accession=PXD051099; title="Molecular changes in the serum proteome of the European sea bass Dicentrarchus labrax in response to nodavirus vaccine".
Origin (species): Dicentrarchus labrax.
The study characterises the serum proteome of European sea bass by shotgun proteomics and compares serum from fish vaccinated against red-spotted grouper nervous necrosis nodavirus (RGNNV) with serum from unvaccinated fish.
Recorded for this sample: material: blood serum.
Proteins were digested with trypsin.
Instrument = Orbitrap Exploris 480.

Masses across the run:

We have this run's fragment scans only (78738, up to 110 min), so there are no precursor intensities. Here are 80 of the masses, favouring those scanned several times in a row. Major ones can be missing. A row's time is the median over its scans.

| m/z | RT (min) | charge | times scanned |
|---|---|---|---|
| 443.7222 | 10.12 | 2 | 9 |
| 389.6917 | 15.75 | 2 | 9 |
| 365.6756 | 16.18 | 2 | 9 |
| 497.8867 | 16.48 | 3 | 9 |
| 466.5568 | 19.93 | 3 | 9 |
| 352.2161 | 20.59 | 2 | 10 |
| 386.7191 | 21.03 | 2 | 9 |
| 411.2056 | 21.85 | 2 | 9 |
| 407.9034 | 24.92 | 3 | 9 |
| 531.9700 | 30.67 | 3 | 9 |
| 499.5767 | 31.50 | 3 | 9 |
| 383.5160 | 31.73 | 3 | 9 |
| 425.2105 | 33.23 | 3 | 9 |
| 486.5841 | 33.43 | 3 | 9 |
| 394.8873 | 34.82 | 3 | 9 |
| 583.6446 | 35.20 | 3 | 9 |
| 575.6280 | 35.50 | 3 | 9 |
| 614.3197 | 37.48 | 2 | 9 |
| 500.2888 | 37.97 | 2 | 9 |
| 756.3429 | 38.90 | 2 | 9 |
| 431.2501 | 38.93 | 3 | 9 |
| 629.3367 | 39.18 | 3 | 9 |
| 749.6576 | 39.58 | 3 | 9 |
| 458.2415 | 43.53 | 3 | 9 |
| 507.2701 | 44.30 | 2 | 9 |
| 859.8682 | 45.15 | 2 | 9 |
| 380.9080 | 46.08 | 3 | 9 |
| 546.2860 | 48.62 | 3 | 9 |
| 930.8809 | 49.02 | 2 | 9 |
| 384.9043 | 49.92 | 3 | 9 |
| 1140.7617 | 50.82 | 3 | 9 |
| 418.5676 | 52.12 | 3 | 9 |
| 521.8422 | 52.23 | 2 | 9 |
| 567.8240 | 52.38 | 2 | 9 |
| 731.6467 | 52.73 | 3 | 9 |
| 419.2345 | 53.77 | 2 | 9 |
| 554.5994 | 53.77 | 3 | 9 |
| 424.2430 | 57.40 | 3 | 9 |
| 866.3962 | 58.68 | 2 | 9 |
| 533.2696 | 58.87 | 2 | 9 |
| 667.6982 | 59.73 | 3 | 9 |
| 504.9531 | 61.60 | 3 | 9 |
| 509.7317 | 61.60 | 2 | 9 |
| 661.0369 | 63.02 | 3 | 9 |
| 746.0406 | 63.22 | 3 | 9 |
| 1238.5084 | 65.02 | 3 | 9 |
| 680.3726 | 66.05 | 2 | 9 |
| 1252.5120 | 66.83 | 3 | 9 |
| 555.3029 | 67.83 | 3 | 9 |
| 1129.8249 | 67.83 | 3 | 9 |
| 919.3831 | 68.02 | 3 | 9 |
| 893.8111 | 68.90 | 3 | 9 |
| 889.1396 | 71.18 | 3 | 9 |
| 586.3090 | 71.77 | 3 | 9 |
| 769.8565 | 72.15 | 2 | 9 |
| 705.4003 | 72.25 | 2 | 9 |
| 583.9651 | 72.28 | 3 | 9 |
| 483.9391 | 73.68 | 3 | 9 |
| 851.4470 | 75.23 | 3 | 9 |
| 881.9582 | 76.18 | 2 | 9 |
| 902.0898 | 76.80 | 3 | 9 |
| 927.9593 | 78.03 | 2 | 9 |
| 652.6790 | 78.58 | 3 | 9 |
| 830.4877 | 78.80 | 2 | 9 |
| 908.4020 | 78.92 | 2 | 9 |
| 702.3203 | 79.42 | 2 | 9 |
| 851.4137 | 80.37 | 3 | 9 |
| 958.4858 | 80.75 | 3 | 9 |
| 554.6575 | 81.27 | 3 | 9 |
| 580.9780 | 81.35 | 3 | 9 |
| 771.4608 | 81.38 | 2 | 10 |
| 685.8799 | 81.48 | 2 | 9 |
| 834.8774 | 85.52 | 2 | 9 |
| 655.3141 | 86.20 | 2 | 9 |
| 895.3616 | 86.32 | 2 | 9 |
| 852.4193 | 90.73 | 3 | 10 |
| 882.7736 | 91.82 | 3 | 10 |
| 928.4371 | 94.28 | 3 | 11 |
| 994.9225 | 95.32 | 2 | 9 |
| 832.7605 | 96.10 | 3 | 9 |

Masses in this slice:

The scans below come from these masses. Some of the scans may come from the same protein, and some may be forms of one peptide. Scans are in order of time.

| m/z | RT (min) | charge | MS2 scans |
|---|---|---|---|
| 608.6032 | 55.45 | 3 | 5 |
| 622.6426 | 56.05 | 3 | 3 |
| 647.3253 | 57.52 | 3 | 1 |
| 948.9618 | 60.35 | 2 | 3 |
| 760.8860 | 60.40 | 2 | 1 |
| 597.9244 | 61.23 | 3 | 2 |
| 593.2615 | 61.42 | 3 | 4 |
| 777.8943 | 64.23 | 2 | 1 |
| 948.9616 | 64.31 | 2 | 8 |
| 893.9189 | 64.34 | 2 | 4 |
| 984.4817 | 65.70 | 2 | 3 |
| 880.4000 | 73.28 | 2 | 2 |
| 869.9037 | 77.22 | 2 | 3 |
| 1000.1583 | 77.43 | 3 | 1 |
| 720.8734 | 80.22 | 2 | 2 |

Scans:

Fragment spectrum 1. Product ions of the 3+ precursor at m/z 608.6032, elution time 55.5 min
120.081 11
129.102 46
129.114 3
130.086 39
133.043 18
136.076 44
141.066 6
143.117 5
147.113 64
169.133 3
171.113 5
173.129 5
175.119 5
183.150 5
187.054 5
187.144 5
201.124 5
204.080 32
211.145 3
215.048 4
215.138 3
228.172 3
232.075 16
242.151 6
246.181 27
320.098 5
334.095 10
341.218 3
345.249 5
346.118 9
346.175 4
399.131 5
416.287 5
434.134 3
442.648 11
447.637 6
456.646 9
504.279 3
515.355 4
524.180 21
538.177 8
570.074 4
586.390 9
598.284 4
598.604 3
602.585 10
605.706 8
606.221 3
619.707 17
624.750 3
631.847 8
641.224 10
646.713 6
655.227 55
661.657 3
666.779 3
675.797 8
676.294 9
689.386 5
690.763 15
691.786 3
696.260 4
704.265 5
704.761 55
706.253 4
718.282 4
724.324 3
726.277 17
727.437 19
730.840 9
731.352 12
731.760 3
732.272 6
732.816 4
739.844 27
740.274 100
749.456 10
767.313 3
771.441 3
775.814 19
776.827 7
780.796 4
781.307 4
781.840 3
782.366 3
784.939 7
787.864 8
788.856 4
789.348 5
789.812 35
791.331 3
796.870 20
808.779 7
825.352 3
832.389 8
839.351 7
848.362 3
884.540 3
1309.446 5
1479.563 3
First choice: C[Carbamidomethyl]ANPGEASSYYAVAVVK with a calcium ion in place of two protons (+37.947 Da); the site is not settled
Confidence: high
Could also be: none
Fragment matches: 129.102 [y1-H2O]; 130.086 [y1-NH3]; 133.043 [a1]; 136.076 [immonium Y]; 147.113 [y1]; 173.129 [y3 2+]; 204.080 [a2]; 228.172 [y2-H2O]; 232.075 [b2]; 242.151 [internal AVA]; 246.181 [y2]; 341.218 [internal AVAV]; 345.249 [y3]; 346.118 [b3]; 416.287 [y4]; 515.355 [y5]; 586.390 [y6]; 730.840 [y14-H2O 2+]; 739.844 [y14 2+]; 749.456 [y7]; 787.864 [y15-H2O 2+]; 796.870 [y15 2+]; 832.389 [y16 2+]; 1309.446 [b12]; 1479.563 [b14]

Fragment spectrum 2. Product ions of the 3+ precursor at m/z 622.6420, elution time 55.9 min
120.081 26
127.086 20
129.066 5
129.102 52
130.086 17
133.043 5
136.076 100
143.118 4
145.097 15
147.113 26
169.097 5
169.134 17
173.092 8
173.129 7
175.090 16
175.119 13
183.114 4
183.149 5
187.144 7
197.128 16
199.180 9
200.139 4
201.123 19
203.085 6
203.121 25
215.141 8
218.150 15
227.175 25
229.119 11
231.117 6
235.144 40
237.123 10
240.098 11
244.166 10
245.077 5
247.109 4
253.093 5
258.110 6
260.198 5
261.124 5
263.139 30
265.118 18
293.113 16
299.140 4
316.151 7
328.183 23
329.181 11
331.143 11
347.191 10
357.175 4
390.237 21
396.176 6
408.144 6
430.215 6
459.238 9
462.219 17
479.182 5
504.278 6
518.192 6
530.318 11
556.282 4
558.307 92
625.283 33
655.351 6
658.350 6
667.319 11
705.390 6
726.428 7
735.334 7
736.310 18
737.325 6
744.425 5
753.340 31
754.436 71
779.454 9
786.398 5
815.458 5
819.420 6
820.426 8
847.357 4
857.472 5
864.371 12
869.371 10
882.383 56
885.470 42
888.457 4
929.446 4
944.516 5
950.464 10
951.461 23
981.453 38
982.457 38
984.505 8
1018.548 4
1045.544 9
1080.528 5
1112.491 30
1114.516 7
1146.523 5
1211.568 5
First choice: KC[Carbamidomethyl]GLVPVMVEQYDEAK
Confidence: very high
Could also be: none
Fragment matches: 129.102 [y1-H2O]; 130.086 [y1-NH3]; 133.043 [immonium C(cam)]; 136.076 [immonium Y]; 147.113 [y1]; 169.134 [internal VP-CO]; 197.128 [internal VP]; 200.139 [y2-H2O]; 201.123 [y2-NH3]; 203.121 [internal VM-CO]; 218.150 [y2]; 229.119 [internal VE]; 231.117 [internal VM]; 240.098 [internal EQ-H2O]; 245.077 [internal DE]; 258.110 [internal EQ]; 328.183 [b6 2+]; 329.181 [y3-H2O]; 331.143 [internal C[Carbamidomethyl]GL]; 347.191 [y3]; 357.175 [internal VEQ]; 459.238 [b4]; 462.219 [y4]; 556.282 [internal PVMVE]; 558.307 [b5]; 625.283 [y5]; 735.334 [y6-H2O]; 736.310 [y6-NH3]; 753.340 [y6]; 857.472 [a8]; 864.371 [y7-H2O]; 882.383 [y7]; 885.470 [b8]; 981.453 [y8]; 982.457 [y8 M+1]; 1112.491 [y9]; 1211.568 [y10]

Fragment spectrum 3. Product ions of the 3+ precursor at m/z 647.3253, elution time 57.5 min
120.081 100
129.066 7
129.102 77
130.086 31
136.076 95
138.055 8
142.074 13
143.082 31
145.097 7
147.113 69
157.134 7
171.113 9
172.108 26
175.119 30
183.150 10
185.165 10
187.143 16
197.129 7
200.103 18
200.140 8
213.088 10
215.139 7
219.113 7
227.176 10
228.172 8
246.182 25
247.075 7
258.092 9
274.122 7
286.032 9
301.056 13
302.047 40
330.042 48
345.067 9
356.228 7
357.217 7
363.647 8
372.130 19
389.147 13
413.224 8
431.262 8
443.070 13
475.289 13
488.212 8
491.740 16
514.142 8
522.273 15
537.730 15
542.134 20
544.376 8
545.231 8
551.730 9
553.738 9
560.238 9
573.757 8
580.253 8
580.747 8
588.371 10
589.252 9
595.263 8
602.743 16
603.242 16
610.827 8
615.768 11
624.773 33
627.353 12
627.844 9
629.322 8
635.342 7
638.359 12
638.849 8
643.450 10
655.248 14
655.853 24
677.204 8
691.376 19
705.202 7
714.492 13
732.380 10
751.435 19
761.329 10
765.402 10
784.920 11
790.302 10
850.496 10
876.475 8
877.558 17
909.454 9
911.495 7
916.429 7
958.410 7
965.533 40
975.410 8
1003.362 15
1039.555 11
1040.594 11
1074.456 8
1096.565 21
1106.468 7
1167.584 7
First choice: [Delta:H(2)C(2)]-C[Carbamidomethyl]ANPGEASSYYAVAVVKK
Confidence: high
Could also be: none
Fragment matches: 129.102 [y1-H2O]; 130.086 [y1-NH3]; 136.076 [immonium Y]; 147.113 [y1]; 258.092 [b2]; 372.130 [b3]; 544.376 [y5]; 643.450 [y6]; 655.248 [b6]; 714.492 [y7]; 784.920 [y15 2+]; 877.558 [y8]; 1040.594 [y9]

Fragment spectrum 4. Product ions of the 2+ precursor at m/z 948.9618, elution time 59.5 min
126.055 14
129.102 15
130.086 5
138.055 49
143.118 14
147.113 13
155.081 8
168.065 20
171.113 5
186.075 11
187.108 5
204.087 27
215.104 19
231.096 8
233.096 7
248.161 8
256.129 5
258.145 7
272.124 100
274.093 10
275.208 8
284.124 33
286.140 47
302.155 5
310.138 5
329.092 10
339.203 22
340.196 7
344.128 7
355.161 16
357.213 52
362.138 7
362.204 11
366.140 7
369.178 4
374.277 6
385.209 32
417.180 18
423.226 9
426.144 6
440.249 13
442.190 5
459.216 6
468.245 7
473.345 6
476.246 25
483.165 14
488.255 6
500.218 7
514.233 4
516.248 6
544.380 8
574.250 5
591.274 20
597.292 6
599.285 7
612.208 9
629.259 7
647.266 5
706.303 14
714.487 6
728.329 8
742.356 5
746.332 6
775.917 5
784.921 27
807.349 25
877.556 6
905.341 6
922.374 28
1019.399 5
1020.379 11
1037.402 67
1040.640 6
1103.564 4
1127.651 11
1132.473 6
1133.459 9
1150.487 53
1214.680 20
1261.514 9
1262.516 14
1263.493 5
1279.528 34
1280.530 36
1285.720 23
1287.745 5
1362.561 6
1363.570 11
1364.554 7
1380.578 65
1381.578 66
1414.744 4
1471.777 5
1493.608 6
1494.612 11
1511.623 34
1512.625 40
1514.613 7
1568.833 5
First choice: C[Carbamidomethyl]AN[Ammonia-loss]PGEASSYYAVAVVKK
Confidence: low
Could also be: none
Fragment matches: 129.102 [y1-H2O]; 130.086 [y1-NH3]; 147.113 [y1]; 275.208 [y2]; 329.092 [b3]; 374.277 [y3]; 426.144 [b4]; 473.345 [y4]; 483.165 [b5]; 544.380 [y5]; 612.208 [b6]; 714.487 [y7]; 775.917 [y15-H2O 2+]; 784.921 [y15 2+]; 877.556 [y8]; 1020.379 [b10]; 1127.651 [y10]; 1214.680 [y11]; 1285.720 [y12]; 1471.777 [y14]; 1568.833 [y15]

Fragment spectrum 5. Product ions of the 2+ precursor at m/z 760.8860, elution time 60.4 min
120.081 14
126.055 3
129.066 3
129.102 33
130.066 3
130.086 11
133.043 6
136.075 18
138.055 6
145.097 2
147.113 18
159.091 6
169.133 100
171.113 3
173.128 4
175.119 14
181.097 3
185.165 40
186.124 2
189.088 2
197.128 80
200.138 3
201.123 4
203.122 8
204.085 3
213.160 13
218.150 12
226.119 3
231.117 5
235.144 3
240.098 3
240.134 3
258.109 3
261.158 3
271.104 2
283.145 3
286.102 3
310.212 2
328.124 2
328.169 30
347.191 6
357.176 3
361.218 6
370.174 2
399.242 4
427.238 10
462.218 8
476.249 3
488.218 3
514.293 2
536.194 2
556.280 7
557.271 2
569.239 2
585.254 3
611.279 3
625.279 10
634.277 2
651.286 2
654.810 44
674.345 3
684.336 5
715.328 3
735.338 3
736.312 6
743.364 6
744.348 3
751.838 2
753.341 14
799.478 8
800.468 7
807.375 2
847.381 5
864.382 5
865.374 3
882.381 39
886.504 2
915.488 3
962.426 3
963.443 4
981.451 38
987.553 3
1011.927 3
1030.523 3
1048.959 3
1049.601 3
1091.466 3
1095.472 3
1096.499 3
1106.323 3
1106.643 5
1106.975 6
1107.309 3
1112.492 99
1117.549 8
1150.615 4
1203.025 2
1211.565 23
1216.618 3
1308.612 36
Relative to scan 2, the neutral mass is about 345.15 Da lighter. Recurring here: that scan's y3, y4, y5, y6, y7, y8, y9 and y10. Shifted by that mass: scan 2's b5 to 213.160 (b2 here).
First choice: LVPVMVEQYDEAK
Confidence: very high
Could also be: none
Fragment matches: 129.102 [y1-H2O]; 130.086 [y1-NH3]; 136.075 [immonium Y]; 147.113 [y1]; 169.133 [internal VP-CO]; 185.165 [a2]; 197.128 [internal VP]; 200.138 [y2-H2O]; 201.123 [y2-NH3]; 203.122 [internal VM-CO]; 213.160 [b2]; 218.150 [y2]; 231.117 [internal VM]; 240.098 [internal EQ-H2O]; 258.109 [internal EQ]; 310.212 [b3]; 328.169 [internal PVM]; 347.191 [y3]; 357.176 [internal VEQ]; 427.238 [internal VPVM]; 462.218 [y4]; 488.218 [internal MVEQ]; 536.194 [internal EQYD]; 556.280 [internal PVMVE]; 625.279 [y5]; 654.810 [y11 2+]; 684.336 [internal PVMVEQ]; 736.312 [y6-NH3]; 753.341 [y6]; 882.381 [y7]; 963.443 [y8-H2O]; 981.451 [y8]; 1095.472 [y9-NH3]; 1112.492 [y9]; 1211.565 [y10]; 1308.612 [y11]

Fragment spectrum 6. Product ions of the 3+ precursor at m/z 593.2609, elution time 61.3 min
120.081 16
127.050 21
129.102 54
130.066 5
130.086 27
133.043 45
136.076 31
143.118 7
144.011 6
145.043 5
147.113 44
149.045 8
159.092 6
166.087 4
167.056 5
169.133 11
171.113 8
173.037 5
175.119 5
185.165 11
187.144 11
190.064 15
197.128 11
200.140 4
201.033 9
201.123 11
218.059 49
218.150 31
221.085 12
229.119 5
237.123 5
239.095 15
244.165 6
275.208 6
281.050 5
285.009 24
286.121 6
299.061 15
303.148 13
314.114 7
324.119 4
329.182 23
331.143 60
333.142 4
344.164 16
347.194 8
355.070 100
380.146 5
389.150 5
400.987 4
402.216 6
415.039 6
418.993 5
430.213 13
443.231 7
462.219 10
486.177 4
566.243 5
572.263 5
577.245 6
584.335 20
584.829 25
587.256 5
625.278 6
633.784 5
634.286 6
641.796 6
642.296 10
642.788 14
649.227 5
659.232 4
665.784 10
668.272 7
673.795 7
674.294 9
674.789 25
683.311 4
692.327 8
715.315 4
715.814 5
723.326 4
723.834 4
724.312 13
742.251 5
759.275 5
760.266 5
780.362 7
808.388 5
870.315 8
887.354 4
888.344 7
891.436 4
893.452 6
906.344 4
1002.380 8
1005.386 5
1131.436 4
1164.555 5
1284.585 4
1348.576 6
Against scan 2, the neutral mass is about 88.14 Da lighter. The peaks in common include that scan's y1, y2, y3, y4 and y5.
First choice: C[Carbamidomethyl]GLVPVM[Oxidation]VEQYDEAK and an aluminium ion in place of three protons (+23.958 Da), position not fixed by the fragments
Confidence: high
Could also be: none
Fragment matches: 129.102 [y1-H2O]; 130.086 [y1-NH3]; 133.043 [a1]; 136.076 [immonium Y]; 147.113 [y1]; 190.064 [a2]; 200.140 [y2-H2O]; 201.123 [y2-NH3]; 218.059 [b2]; 218.150 [y2]; 303.148 [a3]; 329.182 [y3-H2O]; 331.143 [b3]; 344.164 [internal PVM[Oxidation]]; 347.194 [y3]; 402.216 [a4]; 430.213 [b4]; 443.231 [internal VPVM[Oxidation]]; 462.219 [y4]; 587.256 [p-H2O 3+]; 625.278 [y5]; 642.788 [y11-CH4SO 2+]; 665.784 [y11-H2O 2+]; 674.789 [y11 2+]; 692.327 [y12-CH4SO 2+]; 715.315 [y12-H2O 2+]; 715.814 [y12-NH3 2+]; 724.312 [y12 2+]; 888.344 [y7-H2O]; 906.344 [y7]; 1348.576 [y11]

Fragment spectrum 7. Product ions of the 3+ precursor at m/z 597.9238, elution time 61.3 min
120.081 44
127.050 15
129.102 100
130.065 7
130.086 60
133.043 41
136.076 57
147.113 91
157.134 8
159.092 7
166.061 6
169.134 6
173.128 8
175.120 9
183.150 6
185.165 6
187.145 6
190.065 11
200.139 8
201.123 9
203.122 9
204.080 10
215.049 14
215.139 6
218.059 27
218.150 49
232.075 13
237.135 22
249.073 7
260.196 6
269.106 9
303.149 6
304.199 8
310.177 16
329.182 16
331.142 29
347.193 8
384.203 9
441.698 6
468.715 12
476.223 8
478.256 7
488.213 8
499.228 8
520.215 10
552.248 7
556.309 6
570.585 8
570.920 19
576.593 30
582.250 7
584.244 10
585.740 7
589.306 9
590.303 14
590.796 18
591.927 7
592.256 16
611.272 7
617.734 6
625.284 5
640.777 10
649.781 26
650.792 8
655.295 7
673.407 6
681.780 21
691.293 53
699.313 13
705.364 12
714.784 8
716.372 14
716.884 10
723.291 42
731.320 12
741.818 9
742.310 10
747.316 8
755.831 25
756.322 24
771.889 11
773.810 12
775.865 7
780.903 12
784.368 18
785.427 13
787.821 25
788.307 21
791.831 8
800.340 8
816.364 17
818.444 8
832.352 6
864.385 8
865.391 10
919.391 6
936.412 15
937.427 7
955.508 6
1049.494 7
Against scan 6, this peptide measures about 13.99 Da heavier. Recurring here: that scan's b2, b3, y1, y2, y3 and y5. Moved by the same mass, divided by the ion's charge: that scan's y11 2+ to 681.780, y12 2+ to 731.320.
First choice: C[Carbamidomethyl]GLVPVM[Oxidation]VEQYDEAK, carrying a calcium ion in place of two protons (+37.947 Da) at an undetermined site
Confidence: high
Could also be: none
Fragment matches: 129.102 [y1-H2O]; 130.086 [y1-NH3]; 133.043 [a1]; 136.076 [immonium Y]; 147.113 [y1]; 190.065 [a2]; 200.139 [y2-H2O]; 201.123 [y2-NH3]; 218.059 [b2]; 218.150 [y2]; 303.149 [a3]; 329.182 [y3-H2O]; 331.142 [b3]; 347.193 [y3]; 576.593 [p-CH4SO 3+]; 591.927 [p-H2O 3+]; 592.256 [p-NH3 3+]; 625.284 [y5]; 649.781 [y11-CH4SO 2+]; 681.780 [y11 2+]; 699.313 [y12-CH4SO 2+]; 731.320 [y12 2+]; 784.368 [y14-CH4SO 2+]; 816.364 [y14 2+]

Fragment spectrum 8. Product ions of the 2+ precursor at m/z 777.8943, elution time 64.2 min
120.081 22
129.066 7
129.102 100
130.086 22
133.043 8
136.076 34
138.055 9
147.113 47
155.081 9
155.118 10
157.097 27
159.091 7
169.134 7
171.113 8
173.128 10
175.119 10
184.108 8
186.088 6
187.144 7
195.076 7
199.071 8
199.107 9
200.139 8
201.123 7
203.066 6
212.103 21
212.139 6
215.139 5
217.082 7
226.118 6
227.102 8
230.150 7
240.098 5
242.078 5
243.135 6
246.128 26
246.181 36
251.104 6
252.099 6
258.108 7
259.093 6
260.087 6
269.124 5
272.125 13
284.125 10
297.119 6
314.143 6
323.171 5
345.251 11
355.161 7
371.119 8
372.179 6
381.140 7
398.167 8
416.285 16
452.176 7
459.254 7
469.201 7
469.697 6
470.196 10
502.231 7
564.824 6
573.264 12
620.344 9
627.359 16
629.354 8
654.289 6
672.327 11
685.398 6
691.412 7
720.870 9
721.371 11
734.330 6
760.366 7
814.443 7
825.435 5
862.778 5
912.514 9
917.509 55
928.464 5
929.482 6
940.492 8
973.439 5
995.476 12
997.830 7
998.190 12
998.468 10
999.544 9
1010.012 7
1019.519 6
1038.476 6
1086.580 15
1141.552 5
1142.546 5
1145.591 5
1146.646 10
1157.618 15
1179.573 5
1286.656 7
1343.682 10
Compared with scan 1, the neutral mass is about 269.01 Da lighter. Recurring here: scan 1's y1, y2, y3 and y4.
First choice: NPGEASSYYAVAVVK
Confidence: very high
Could also be: none
Fragment matches: 129.102 [y1-H2O]; 130.086 [y1-NH3]; 136.076 [immonium Y]; 147.113 [y1]; 184.108 [a2]; 195.076 [b2-NH3]; 212.103 [b2]; 240.098 [internal GEA-H2O]; 246.181 [y2]; 252.099 [b3-NH3]; 258.108 [internal GEA]; 269.124 [b3]; 284.125 [internal PGE]; 345.251 [y3]; 355.161 [internal PGEA]; 381.140 [b4-NH3]; 398.167 [b4]; 416.285 [y4]; 452.176 [b5-NH3]; 469.201 [b5]; 720.870 [y14 2+]; 721.371 [y14 2+ M+1]; 912.514 [y8]; 999.544 [y9]; 1086.580 [y10]; 1157.618 [y11]; 1286.656 [y12]; 1343.682 [y13]

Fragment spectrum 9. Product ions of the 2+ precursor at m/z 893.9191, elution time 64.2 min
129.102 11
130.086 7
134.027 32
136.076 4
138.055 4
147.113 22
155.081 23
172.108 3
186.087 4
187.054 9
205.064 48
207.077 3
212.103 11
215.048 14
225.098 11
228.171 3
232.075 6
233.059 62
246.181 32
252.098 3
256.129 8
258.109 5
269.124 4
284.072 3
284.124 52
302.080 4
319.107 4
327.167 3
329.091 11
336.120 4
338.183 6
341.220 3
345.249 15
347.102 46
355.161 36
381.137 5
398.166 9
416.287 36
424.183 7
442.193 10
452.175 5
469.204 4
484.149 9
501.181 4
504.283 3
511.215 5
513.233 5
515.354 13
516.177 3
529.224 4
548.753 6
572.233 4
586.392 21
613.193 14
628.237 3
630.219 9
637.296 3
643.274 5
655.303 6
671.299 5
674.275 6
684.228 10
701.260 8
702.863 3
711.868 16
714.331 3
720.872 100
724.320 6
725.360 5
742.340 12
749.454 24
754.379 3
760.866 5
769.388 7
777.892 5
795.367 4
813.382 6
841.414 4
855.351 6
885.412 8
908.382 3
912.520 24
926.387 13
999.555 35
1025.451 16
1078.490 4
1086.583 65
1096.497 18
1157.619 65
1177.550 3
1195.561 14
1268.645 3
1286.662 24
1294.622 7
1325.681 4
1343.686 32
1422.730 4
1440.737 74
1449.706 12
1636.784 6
Relative to scan 1, the neutral mass is about 36.96 Da lighter. Recurring here: scan 1's b2, y1, y2, y3, y4, y5, y6 and y7.
First choice: C[Carbamidomethyl]AN[Deamidated]PGEASSYYAVAVVK
Confidence: moderate
Could also be: none
Fragment matches: 129.102 [y1-H2O]; 130.086 [y1-NH3]; 136.076 [immonium Y]; 147.113 [y1]; 155.081 [internal PG]; 228.171 [y2-H2O]; 232.075 [b2]; 246.181 [y2]; 258.109 [internal GEA]; 284.124 [internal AN[Deamidated]P]; 319.107 [a3]; 329.091 [b3-H2O]; 341.220 [internal AVAV]; 345.249 [y3]; 347.102 [b3]; 355.161 [internal PGEA]; 416.287 [y4]; 442.193 [internal PGEAS]; 484.149 [b5-NH3]; 501.181 [b5]; 515.354 [y5]; 529.224 [internal PGEASS]; 586.392 [y6]; 613.193 [b6-NH3]; 630.219 [b6]; 684.228 [b7-NH3]; 701.260 [b7]; 711.868 [y14-H2O 2+]; 720.872 [y14 2+]; 749.454 [y7]; 885.412 [p-NH3 2+]; 912.520 [y8]; 999.555 [y9]; 1086.583 [y10]; 1157.619 [y11]; 1268.645 [y12-H2O]; 1286.662 [y12]; 1325.681 [y13-H2O]; 1343.686 [y13]; 1422.730 [y14-H2O]; 1440.737 [y14]

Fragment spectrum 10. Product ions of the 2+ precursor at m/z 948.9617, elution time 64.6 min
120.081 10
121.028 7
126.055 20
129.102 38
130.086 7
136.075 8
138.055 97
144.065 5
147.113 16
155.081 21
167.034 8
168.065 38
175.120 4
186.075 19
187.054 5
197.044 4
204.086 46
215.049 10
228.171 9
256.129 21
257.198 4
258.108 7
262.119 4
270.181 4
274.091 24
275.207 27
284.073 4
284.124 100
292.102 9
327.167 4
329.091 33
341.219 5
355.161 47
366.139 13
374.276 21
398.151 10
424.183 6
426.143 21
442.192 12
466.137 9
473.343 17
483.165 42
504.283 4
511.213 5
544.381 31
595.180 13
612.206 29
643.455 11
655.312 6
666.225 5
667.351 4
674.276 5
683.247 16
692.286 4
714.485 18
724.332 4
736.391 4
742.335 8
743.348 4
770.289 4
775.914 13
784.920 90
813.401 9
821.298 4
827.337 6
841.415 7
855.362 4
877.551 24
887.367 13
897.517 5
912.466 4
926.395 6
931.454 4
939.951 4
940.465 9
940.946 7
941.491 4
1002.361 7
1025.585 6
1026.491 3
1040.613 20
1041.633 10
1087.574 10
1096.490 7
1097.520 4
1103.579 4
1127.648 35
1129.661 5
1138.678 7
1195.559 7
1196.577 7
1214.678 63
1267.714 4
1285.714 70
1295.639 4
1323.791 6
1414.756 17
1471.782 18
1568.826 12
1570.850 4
Against scan 3, this peptide measures about 43.05 Da lighter. Shared peaks include scan 3's y1, y5, y6, y7, y8, y9 and y15 2+. Shifted by that mass: that scan's b2 to 215.049, b3 to 329.091, b6 to 612.206.
First choice: C[Pyro-carbamidomethyl]ANPGEASSYYAVAVVKK
Confidence: moderate
Could also be: none
Fragment matches: 129.102 [y1-H2O]; 130.086 [y1-NH3]; 136.075 [immonium Y]; 147.113 [y1]; 155.081 [internal PG]; 187.054 [a2]; 215.049 [b2]; 228.171 [internal VK]; 257.198 [y2-H2O]; 258.108 [internal GEA]; 270.181 [internal VAV]; 275.207 [y2]; 284.124 [internal PGE]; 329.091 [b3]; 341.219 [internal AVAV]; 355.161 [internal PGEA]; 374.276 [y3]; 398.151 [a4]; 426.143 [b4]; 442.192 [internal PGEAS]; 466.137 [b5-NH3]; 473.343 [y4]; 483.165 [b5]; 544.381 [y5]; 595.180 [b6-NH3]; 612.206 [b6]; 643.455 [y6]; 666.225 [b7-NH3]; 683.247 [b7]; 714.485 [y7]; 736.391 [y14 2+]; 775.914 [y15-H2O 2+]; 784.920 [y15 2+]; 877.551 [y8]; 939.951 [p-H2O 2+]; 1002.361 [b10-H2O]; 1040.613 [y9]; 1127.648 [y10]; 1214.678 [y11]; 1267.714 [y12-H2O]; 1285.714 [y12]; 1414.756 [y13]; 1471.782 [y14]; 1568.826 [y15]

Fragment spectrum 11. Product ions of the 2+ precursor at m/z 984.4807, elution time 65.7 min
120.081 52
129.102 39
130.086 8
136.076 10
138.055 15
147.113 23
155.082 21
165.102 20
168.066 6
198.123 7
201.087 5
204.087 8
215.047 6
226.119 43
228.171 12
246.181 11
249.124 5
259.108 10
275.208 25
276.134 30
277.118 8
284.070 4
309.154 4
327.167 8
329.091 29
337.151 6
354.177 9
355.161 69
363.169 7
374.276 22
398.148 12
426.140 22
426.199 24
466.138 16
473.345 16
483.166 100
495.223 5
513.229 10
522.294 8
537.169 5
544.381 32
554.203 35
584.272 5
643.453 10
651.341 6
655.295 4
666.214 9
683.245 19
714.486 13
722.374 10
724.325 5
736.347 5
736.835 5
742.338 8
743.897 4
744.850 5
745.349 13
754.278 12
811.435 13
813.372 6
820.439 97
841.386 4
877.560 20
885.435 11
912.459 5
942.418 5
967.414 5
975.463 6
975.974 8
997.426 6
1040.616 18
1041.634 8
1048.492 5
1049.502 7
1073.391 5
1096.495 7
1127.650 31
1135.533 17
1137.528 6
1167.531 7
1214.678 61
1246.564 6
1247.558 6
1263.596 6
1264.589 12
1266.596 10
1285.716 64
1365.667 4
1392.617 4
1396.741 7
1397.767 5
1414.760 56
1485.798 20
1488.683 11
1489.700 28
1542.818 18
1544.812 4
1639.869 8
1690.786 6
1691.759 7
First choice: C[Pyro-carbamidomethyl]ANPGAEASSYYAVAVVKK
Confidence: moderate
Could also be: none
Fragment matches: 129.102 [y1-H2O]; 130.086 [y1-NH3]; 136.076 [immonium Y]; 147.113 [y1]; 155.082 [internal PG]; 201.087 [internal AE]; 215.047 [b2]; 226.119 [internal PGA]; 228.171 [internal VK]; 275.208 [y2]; 329.091 [b3]; 355.161 [internal PGAE]; 374.276 [y3]; 398.148 [a4]; 426.140 [b4]; 426.199 [internal PGAEA]; 466.138 [b5-NH3]; 473.345 [y4]; 483.166 [b5]; 513.229 [internal PGAEAS]; 544.381 [y5]; 554.203 [b6]; 643.453 [y6]; 666.214 [b7-NH3]; 683.245 [b7]; 714.486 [y7]; 754.278 [b8]; 811.435 [y16-H2O 2+]; 820.439 [y16 2+]; 975.974 [p-NH3 2+]; 1040.616 [y9]; 1073.391 [b11-H2O]; 1127.650 [y10]; 1214.678 [y11]; 1285.716 [y12]; 1396.741 [y13-H2O]; 1414.760 [y13]; 1485.798 [y14]; 1542.818 [y15]; 1639.869 [y16]

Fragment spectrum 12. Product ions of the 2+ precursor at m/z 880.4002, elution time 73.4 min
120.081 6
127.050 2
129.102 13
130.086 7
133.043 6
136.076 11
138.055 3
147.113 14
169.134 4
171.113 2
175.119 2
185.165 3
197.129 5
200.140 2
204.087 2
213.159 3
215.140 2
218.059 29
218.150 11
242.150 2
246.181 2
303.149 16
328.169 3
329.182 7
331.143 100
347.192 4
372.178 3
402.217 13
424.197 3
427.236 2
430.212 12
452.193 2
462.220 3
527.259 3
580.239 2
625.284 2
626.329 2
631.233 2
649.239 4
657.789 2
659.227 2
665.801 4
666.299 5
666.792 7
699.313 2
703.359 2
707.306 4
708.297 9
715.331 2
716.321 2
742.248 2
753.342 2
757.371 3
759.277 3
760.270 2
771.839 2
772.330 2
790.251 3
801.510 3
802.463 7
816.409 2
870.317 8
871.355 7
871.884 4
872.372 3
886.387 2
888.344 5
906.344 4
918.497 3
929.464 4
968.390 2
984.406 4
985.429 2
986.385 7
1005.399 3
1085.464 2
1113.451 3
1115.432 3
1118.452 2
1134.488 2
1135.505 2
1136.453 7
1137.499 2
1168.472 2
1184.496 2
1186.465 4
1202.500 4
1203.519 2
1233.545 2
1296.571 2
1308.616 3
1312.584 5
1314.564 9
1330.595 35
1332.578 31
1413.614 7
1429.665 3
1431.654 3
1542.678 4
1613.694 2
Against scan 2, the neutral mass is about 106.12 Da lighter. Recurring here: that scan's y1, y2, y3, y4, y5 and y6.
First choice: C[Carbamidomethyl]GLVPVMVEQYDEAK and a sodium ion in place of a proton (+21.982 Da), position not fixed by the fragments
Confidence: high
Could also be: none
Fragment matches: 129.102 [y1-H2O]; 130.086 [y1-NH3]; 133.043 [a1]; 136.076 [immonium Y]; 147.113 [y1]; 169.134 [internal VP-CO]; 171.113 [internal GL]; 185.165 [internal LV-CO]; 197.129 [internal VP]; 200.140 [y2-H2O]; 213.159 [internal LV]; 218.059 [b2]; 218.150 [y2]; 303.149 [a3]; 328.169 [internal PVM]; 329.182 [y3-H2O]; 331.143 [b3]; 347.192 [y3]; 402.217 [a4]; 427.236 [internal VPVM]; 430.212 [b4]; 462.220 [y4]; 527.259 [b5]; 625.284 [y5]; 626.329 [b6]; 665.801 [y11 2+]; 666.299 [y11 2+ M+1]; 715.331 [y12 2+]; 753.342 [y6]; 757.371 [b7]; 871.884 [p-NH3 2+]; 985.429 [y8-H2O]; 1233.545 [y10]; 1312.584 [y11-H2O]; 1330.595 [y11]; 1413.614 [b12]; 1429.665 [y12]; 1613.694 [b14]

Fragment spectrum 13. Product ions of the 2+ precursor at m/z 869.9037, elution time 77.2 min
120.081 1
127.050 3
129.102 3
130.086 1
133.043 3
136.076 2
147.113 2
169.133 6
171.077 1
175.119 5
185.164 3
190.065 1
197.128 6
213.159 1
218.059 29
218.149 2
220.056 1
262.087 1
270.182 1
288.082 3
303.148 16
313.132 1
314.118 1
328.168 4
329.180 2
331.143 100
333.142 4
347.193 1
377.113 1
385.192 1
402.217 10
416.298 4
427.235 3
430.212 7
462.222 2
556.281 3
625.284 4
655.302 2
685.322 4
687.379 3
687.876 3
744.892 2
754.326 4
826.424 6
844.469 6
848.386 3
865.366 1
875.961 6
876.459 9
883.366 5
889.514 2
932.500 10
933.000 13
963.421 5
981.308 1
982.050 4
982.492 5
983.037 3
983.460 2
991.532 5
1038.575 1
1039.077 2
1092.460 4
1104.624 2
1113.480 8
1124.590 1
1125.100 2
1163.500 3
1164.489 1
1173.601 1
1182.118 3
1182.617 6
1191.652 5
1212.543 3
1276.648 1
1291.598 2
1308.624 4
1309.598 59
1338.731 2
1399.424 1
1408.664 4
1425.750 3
Relative to scan 12, this peptide measures about 20.99 Da lighter. The peaks in common include that scan's b2, b3, b4, y1, y2, y3, y4 and y5. Shifted by that mass, divided by the ion's charge: scan 12's y10 to 1212.543, y11 to 1309.598, y11 2+ to 655.302, y12 to 1408.664.
First choice: C[Carbamidomethyl]GLVPVMVEQ[Deamidated]YDEAK
Confidence: very high
Could also be: none
Fragment matches: 129.102 [y1-H2O]; 130.086 [y1-NH3]; 133.043 [a1]; 136.076 [immonium Y]; 147.113 [y1]; 169.133 [internal VP-CO]; 185.164 [internal LV-CO]; 190.065 [a2]; 197.128 [internal VP]; 213.159 [internal LV]; 218.059 [b2]; 218.149 [y2]; 270.182 [internal GLV]; 303.148 [a3]; 313.132 [b3-H2O]; 328.168 [internal PVM]; 329.180 [y3-H2O]; 331.143 [b3]; 347.193 [y3]; 402.217 [a4]; 427.235 [internal VPVM]; 430.212 [b4]; 462.222 [y4]; 556.281 [internal PVMVE]; 625.284 [y5]; 655.302 [y11 2+]; 685.322 [internal PVMVEQ[Deamidated]]; 754.326 [y6]; 883.366 [y7]; 1113.480 [y9]; 1212.543 [y10]; 1291.598 [y11-H2O]; 1309.598 [y11]; 1408.664 [y12]

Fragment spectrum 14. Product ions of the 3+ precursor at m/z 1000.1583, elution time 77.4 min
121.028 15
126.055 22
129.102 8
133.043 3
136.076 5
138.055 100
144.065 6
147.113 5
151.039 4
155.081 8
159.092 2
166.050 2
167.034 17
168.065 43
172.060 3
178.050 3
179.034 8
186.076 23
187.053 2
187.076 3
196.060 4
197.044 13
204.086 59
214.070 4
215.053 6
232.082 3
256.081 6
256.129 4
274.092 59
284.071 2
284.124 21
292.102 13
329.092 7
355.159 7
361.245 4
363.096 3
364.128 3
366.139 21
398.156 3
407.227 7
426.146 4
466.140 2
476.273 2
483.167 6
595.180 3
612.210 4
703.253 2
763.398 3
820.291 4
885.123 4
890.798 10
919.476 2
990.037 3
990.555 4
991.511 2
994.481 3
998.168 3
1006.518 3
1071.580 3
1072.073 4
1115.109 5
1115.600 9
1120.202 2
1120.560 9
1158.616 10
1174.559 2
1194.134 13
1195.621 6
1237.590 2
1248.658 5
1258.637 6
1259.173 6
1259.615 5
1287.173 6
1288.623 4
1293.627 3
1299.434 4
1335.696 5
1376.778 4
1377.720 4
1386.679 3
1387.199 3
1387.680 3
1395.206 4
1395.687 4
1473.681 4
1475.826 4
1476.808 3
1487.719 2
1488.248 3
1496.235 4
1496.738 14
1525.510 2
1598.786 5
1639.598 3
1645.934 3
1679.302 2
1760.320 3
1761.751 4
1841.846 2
First choice: C[Carbamidomethyl]AN[Ammonia-loss]PGEASSYYAVAVVKKNSGVTWDTLK
Confidence: moderate
Could also be: none
Fragment matches: 129.102 [y1-H2O]; 133.043 [a1]; 136.076 [immonium Y]; 147.113 [y1]; 159.092 [immonium W]; 329.092 [b3]; 361.245 [y3]; 426.146 [b4]; 466.140 [b5-NH3]; 476.273 [y4]; 483.167 [b5]; 595.180 [b6-NH3]; 612.210 [b6]; 763.398 [y6]; 890.798 [y25 3+]; 994.481 [p-NH3 3+]; 1006.518 [y9]; 1071.580 [y19 2+]; 1072.073 [y19 2+ M+1]; 1115.109 [y20 2+]; 1120.560 [y10]; 1158.616 [y21 2+]; 1194.134 [y22 2+]; 1248.658 [y11]; 1287.173 [y24 2+]; 1335.696 [y25 2+]; 1475.826 [y13]; 1645.934 [y15]

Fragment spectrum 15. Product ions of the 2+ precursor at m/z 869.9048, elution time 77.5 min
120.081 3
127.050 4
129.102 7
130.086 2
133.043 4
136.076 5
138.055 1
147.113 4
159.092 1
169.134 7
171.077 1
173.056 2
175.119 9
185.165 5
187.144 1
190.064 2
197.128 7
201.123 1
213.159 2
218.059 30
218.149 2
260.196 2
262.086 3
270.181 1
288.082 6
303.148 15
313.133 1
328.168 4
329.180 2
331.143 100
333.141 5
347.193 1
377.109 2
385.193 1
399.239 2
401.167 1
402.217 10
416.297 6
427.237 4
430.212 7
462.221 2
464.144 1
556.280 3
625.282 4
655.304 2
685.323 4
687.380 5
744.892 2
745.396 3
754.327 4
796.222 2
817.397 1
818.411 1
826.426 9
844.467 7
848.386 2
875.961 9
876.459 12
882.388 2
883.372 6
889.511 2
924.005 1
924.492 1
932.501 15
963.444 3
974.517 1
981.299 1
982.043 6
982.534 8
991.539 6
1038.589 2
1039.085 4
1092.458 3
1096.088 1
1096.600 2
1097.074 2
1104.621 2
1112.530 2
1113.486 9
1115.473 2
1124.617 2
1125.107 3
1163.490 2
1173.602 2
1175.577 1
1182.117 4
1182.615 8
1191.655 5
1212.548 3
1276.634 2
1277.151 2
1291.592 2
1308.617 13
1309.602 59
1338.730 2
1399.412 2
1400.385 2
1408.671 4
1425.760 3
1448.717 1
The same precursor as scan 13 and at about the same time. Recurring here: that scan's y5, y6, y7, y9, y10, y11, y11 2+ and y12.
First choice: C[Carbamidomethyl]GLVPVMVEQ[Deamidated]YDEAK
Confidence: very high
Could also be: none
Fragment matches: 129.102 [y1-H2O]; 130.086 [y1-NH3]; 133.043 [a1]; 136.076 [immonium Y]; 147.113 [y1]; 169.134 [internal VP-CO]; 185.165 [internal LV-CO]; 190.064 [a2]; 197.128 [internal VP]; 201.123 [y2-NH3]; 213.159 [internal LV]; 218.059 [b2]; 218.149 [y2]; 270.181 [internal GLV]; 303.148 [a3]; 313.133 [b3-H2O]; 328.168 [internal PVM]; 329.180 [y3-H2O]; 331.143 [b3]; 347.193 [y3]; 402.217 [a4]; 427.237 [internal VPVM]; 430.212 [b4]; 462.221 [y4]; 556.280 [internal PVMVE]; 625.282 [y5]; 655.304 [y11 2+]; 685.323 [internal PVMVEQ[Deamidated]]; 754.327 [y6]; 883.372 [y7]; 1113.486 [y9]; 1212.548 [y10]; 1291.592 [y11-H2O]; 1309.602 [y11]; 1408.671 [y12]

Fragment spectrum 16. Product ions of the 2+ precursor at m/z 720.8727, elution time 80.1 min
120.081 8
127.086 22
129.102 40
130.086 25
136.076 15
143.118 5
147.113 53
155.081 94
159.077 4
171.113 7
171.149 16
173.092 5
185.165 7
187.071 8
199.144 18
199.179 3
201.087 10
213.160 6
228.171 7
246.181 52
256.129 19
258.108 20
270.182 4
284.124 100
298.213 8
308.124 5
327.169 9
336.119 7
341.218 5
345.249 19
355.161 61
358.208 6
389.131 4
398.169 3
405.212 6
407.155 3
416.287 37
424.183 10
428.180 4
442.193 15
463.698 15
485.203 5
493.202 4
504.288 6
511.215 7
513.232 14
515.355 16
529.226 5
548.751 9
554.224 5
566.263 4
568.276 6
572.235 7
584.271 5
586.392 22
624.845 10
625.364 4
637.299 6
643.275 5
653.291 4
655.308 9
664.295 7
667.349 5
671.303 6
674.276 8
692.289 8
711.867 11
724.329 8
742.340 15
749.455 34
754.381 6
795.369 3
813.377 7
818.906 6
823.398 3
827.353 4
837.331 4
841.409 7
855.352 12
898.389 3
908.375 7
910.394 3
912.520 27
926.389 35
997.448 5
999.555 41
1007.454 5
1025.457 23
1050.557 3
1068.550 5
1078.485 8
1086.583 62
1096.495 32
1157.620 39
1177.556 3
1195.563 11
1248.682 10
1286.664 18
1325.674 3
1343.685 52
Against scan 8, the neutral mass is about 114.04 Da lighter. Recurring here: that scan's y3, y4, y8, y9, y10, y11, y12 and y13. Moved by the same mass: that scan's b3 to 155.081 (b2 here), b4 to 284.124 (b3 here), b5 to 355.161 (b4 here).
First choice: PGEASSYYAVAVVK
Confidence: very high
Could also be: none
Fragment matches: 127.086 [a2]; 129.102 [y1-H2O]; 130.086 [y1-NH3]; 136.076 [immonium Y]; 143.118 [internal AV-CO]; 147.113 [y1]; 155.081 [b2]; 159.077 [internal AS]; 171.113 [internal AV]; 171.149 [internal VV-CO]; 173.092 [internal EA-CO]; 187.071 [internal GE]; 199.144 [internal VV]; 201.087 [internal EA]; 228.171 [y2-H2O]; 246.181 [y2]; 256.129 [a3]; 258.108 [internal GEA]; 270.182 [internal VAV]; 284.124 [b3]; 327.169 [a4]; 341.218 [internal AVAV]; 345.249 [y3]; 355.161 [b4]; 398.169 [internal YYA]; 405.212 [internal YAVA]; 416.287 [y4]; 424.183 [b5-H2O]; 442.193 [b5]; 485.203 [internal SYYA]; 511.215 [b6-H2O]; 515.355 [y5]; 529.226 [b6]; 586.392 [y6]; 664.295 [a7]; 674.276 [b7-H2O]; 692.289 [b7]; 711.867 [p-H2O 2+]; 749.455 [y7]; 827.353 [a8]; 855.352 [b8]; 898.389 [a9]; 908.375 [b9-H2O]; 912.520 [y8]; 926.389 [b9]; 999.555 [y9]; 1007.454 [b10-H2O]; 1025.457 [b10]; 1078.485 [b11-H2O]; 1086.583 [y10]; 1096.495 [b11]; 1157.620 [y11]; 1177.556 [b12-H2O]; 1195.563 [b12]; 1286.664 [y12]; 1325.674 [y13-H2O]; 1343.685 [y13]

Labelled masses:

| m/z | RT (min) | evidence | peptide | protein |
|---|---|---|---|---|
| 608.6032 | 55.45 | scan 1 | C[Carbamidomethyl]ANPGEASSYYAVAVVK plus a calcium ion in place of two protons (+37.947 Da), site not determined | a variant or close relative of Serotransferrin (A0A8C4EEN9) |
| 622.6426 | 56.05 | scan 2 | KC[Carbamidomethyl]GLVPVMVEQYDEAK | a variant or close relative of Serotransferrin (A0A8C4EEN9) |
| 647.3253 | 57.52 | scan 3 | [Delta:H(2)C(2)]-C[Carbamidomethyl]ANPGEASSYYAVAVVKK | a variant or close relative of Serotransferrin (A0A8C4EEN9) |
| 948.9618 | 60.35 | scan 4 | C[Carbamidomethyl]AN[Ammonia-loss]PGEASSYYAVAVVKK (only a guess) | a variant or close relative of Serotransferrin (A0A8C4EEN9), if the peptide is right |
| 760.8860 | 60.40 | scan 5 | LVPVMVEQYDEAK | a variant or close relative of Serotransferrin (A0A8C4EEN9) |
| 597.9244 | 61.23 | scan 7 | C[Carbamidomethyl]GLVPVM[Oxidation]VEQYDEAK and a calcium ion in place of two protons (+37.947 Da), position not fixed by the fragments | a variant or close relative of Serotransferrin (A0A8C4EEN9) |
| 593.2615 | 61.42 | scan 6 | C[Carbamidomethyl]GLVPVM[Oxidation]VEQYDEAK + an aluminium ion in place of three protons (+23.958 Da) (site open) | a variant or close relative of Serotransferrin (A0A8C4EEN9) |
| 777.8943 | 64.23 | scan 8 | NPGEASSYYAVAVVK | a variant or close relative of Serotransferrin (A0A8C4EEN9) |
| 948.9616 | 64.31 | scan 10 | C[Pyro-carbamidomethyl]ANPGEASSYYAVAVVKK (uncertain) | a variant or close relative of Serotransferrin (A0A8C4EEN9), if the peptide is right |
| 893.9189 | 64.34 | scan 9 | C[Carbamidomethyl]AN[Deamidated]PGEASSYYAVAVVK (uncertain) | a variant or close relative of Serotransferrin (A0A8C4EEN9), if the peptide is right |
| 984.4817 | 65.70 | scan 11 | C[Pyro-carbamidomethyl]ANPGAEASSYYAVAVVKK (uncertain) | a variant or close relative of Serotransferrin (A0A8C4EEN9), if the peptide is right |
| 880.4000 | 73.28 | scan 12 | C[Carbamidomethyl]GLVPVMVEQYDEAK with a sodium ion in place of a proton (+21.982 Da) (unlocalised) | a variant or close relative of Serotransferrin (A0A8C4EEN9) |
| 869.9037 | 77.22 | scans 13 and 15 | C[Carbamidomethyl]GLVPVMVEQ[Deamidated]YDEAK | a variant or close relative of Serotransferrin (A0A8C4EEN9) |
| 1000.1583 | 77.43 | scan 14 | C[Carbamidomethyl]AN[Ammonia-loss]PGEASSYYAVAVVKKNSGVTWDTLK (uncertain) | a variant or close relative of Serotransferrin (A0A8C4EEN9), if the peptide is right |
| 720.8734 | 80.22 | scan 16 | PGEASSYYAVAVVK | a variant or close relative of Serotransferrin (A0A8C4EEN9) |

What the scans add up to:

- Scans 1, 2, 3, 5, 6, 7, 8, 12, 13, 15 and 16: 7 peptides of Serotransferrin (A0A8C4EEN9) or of its close relatives. Scans 4, 9, 10, 11 and 14 may belong here too.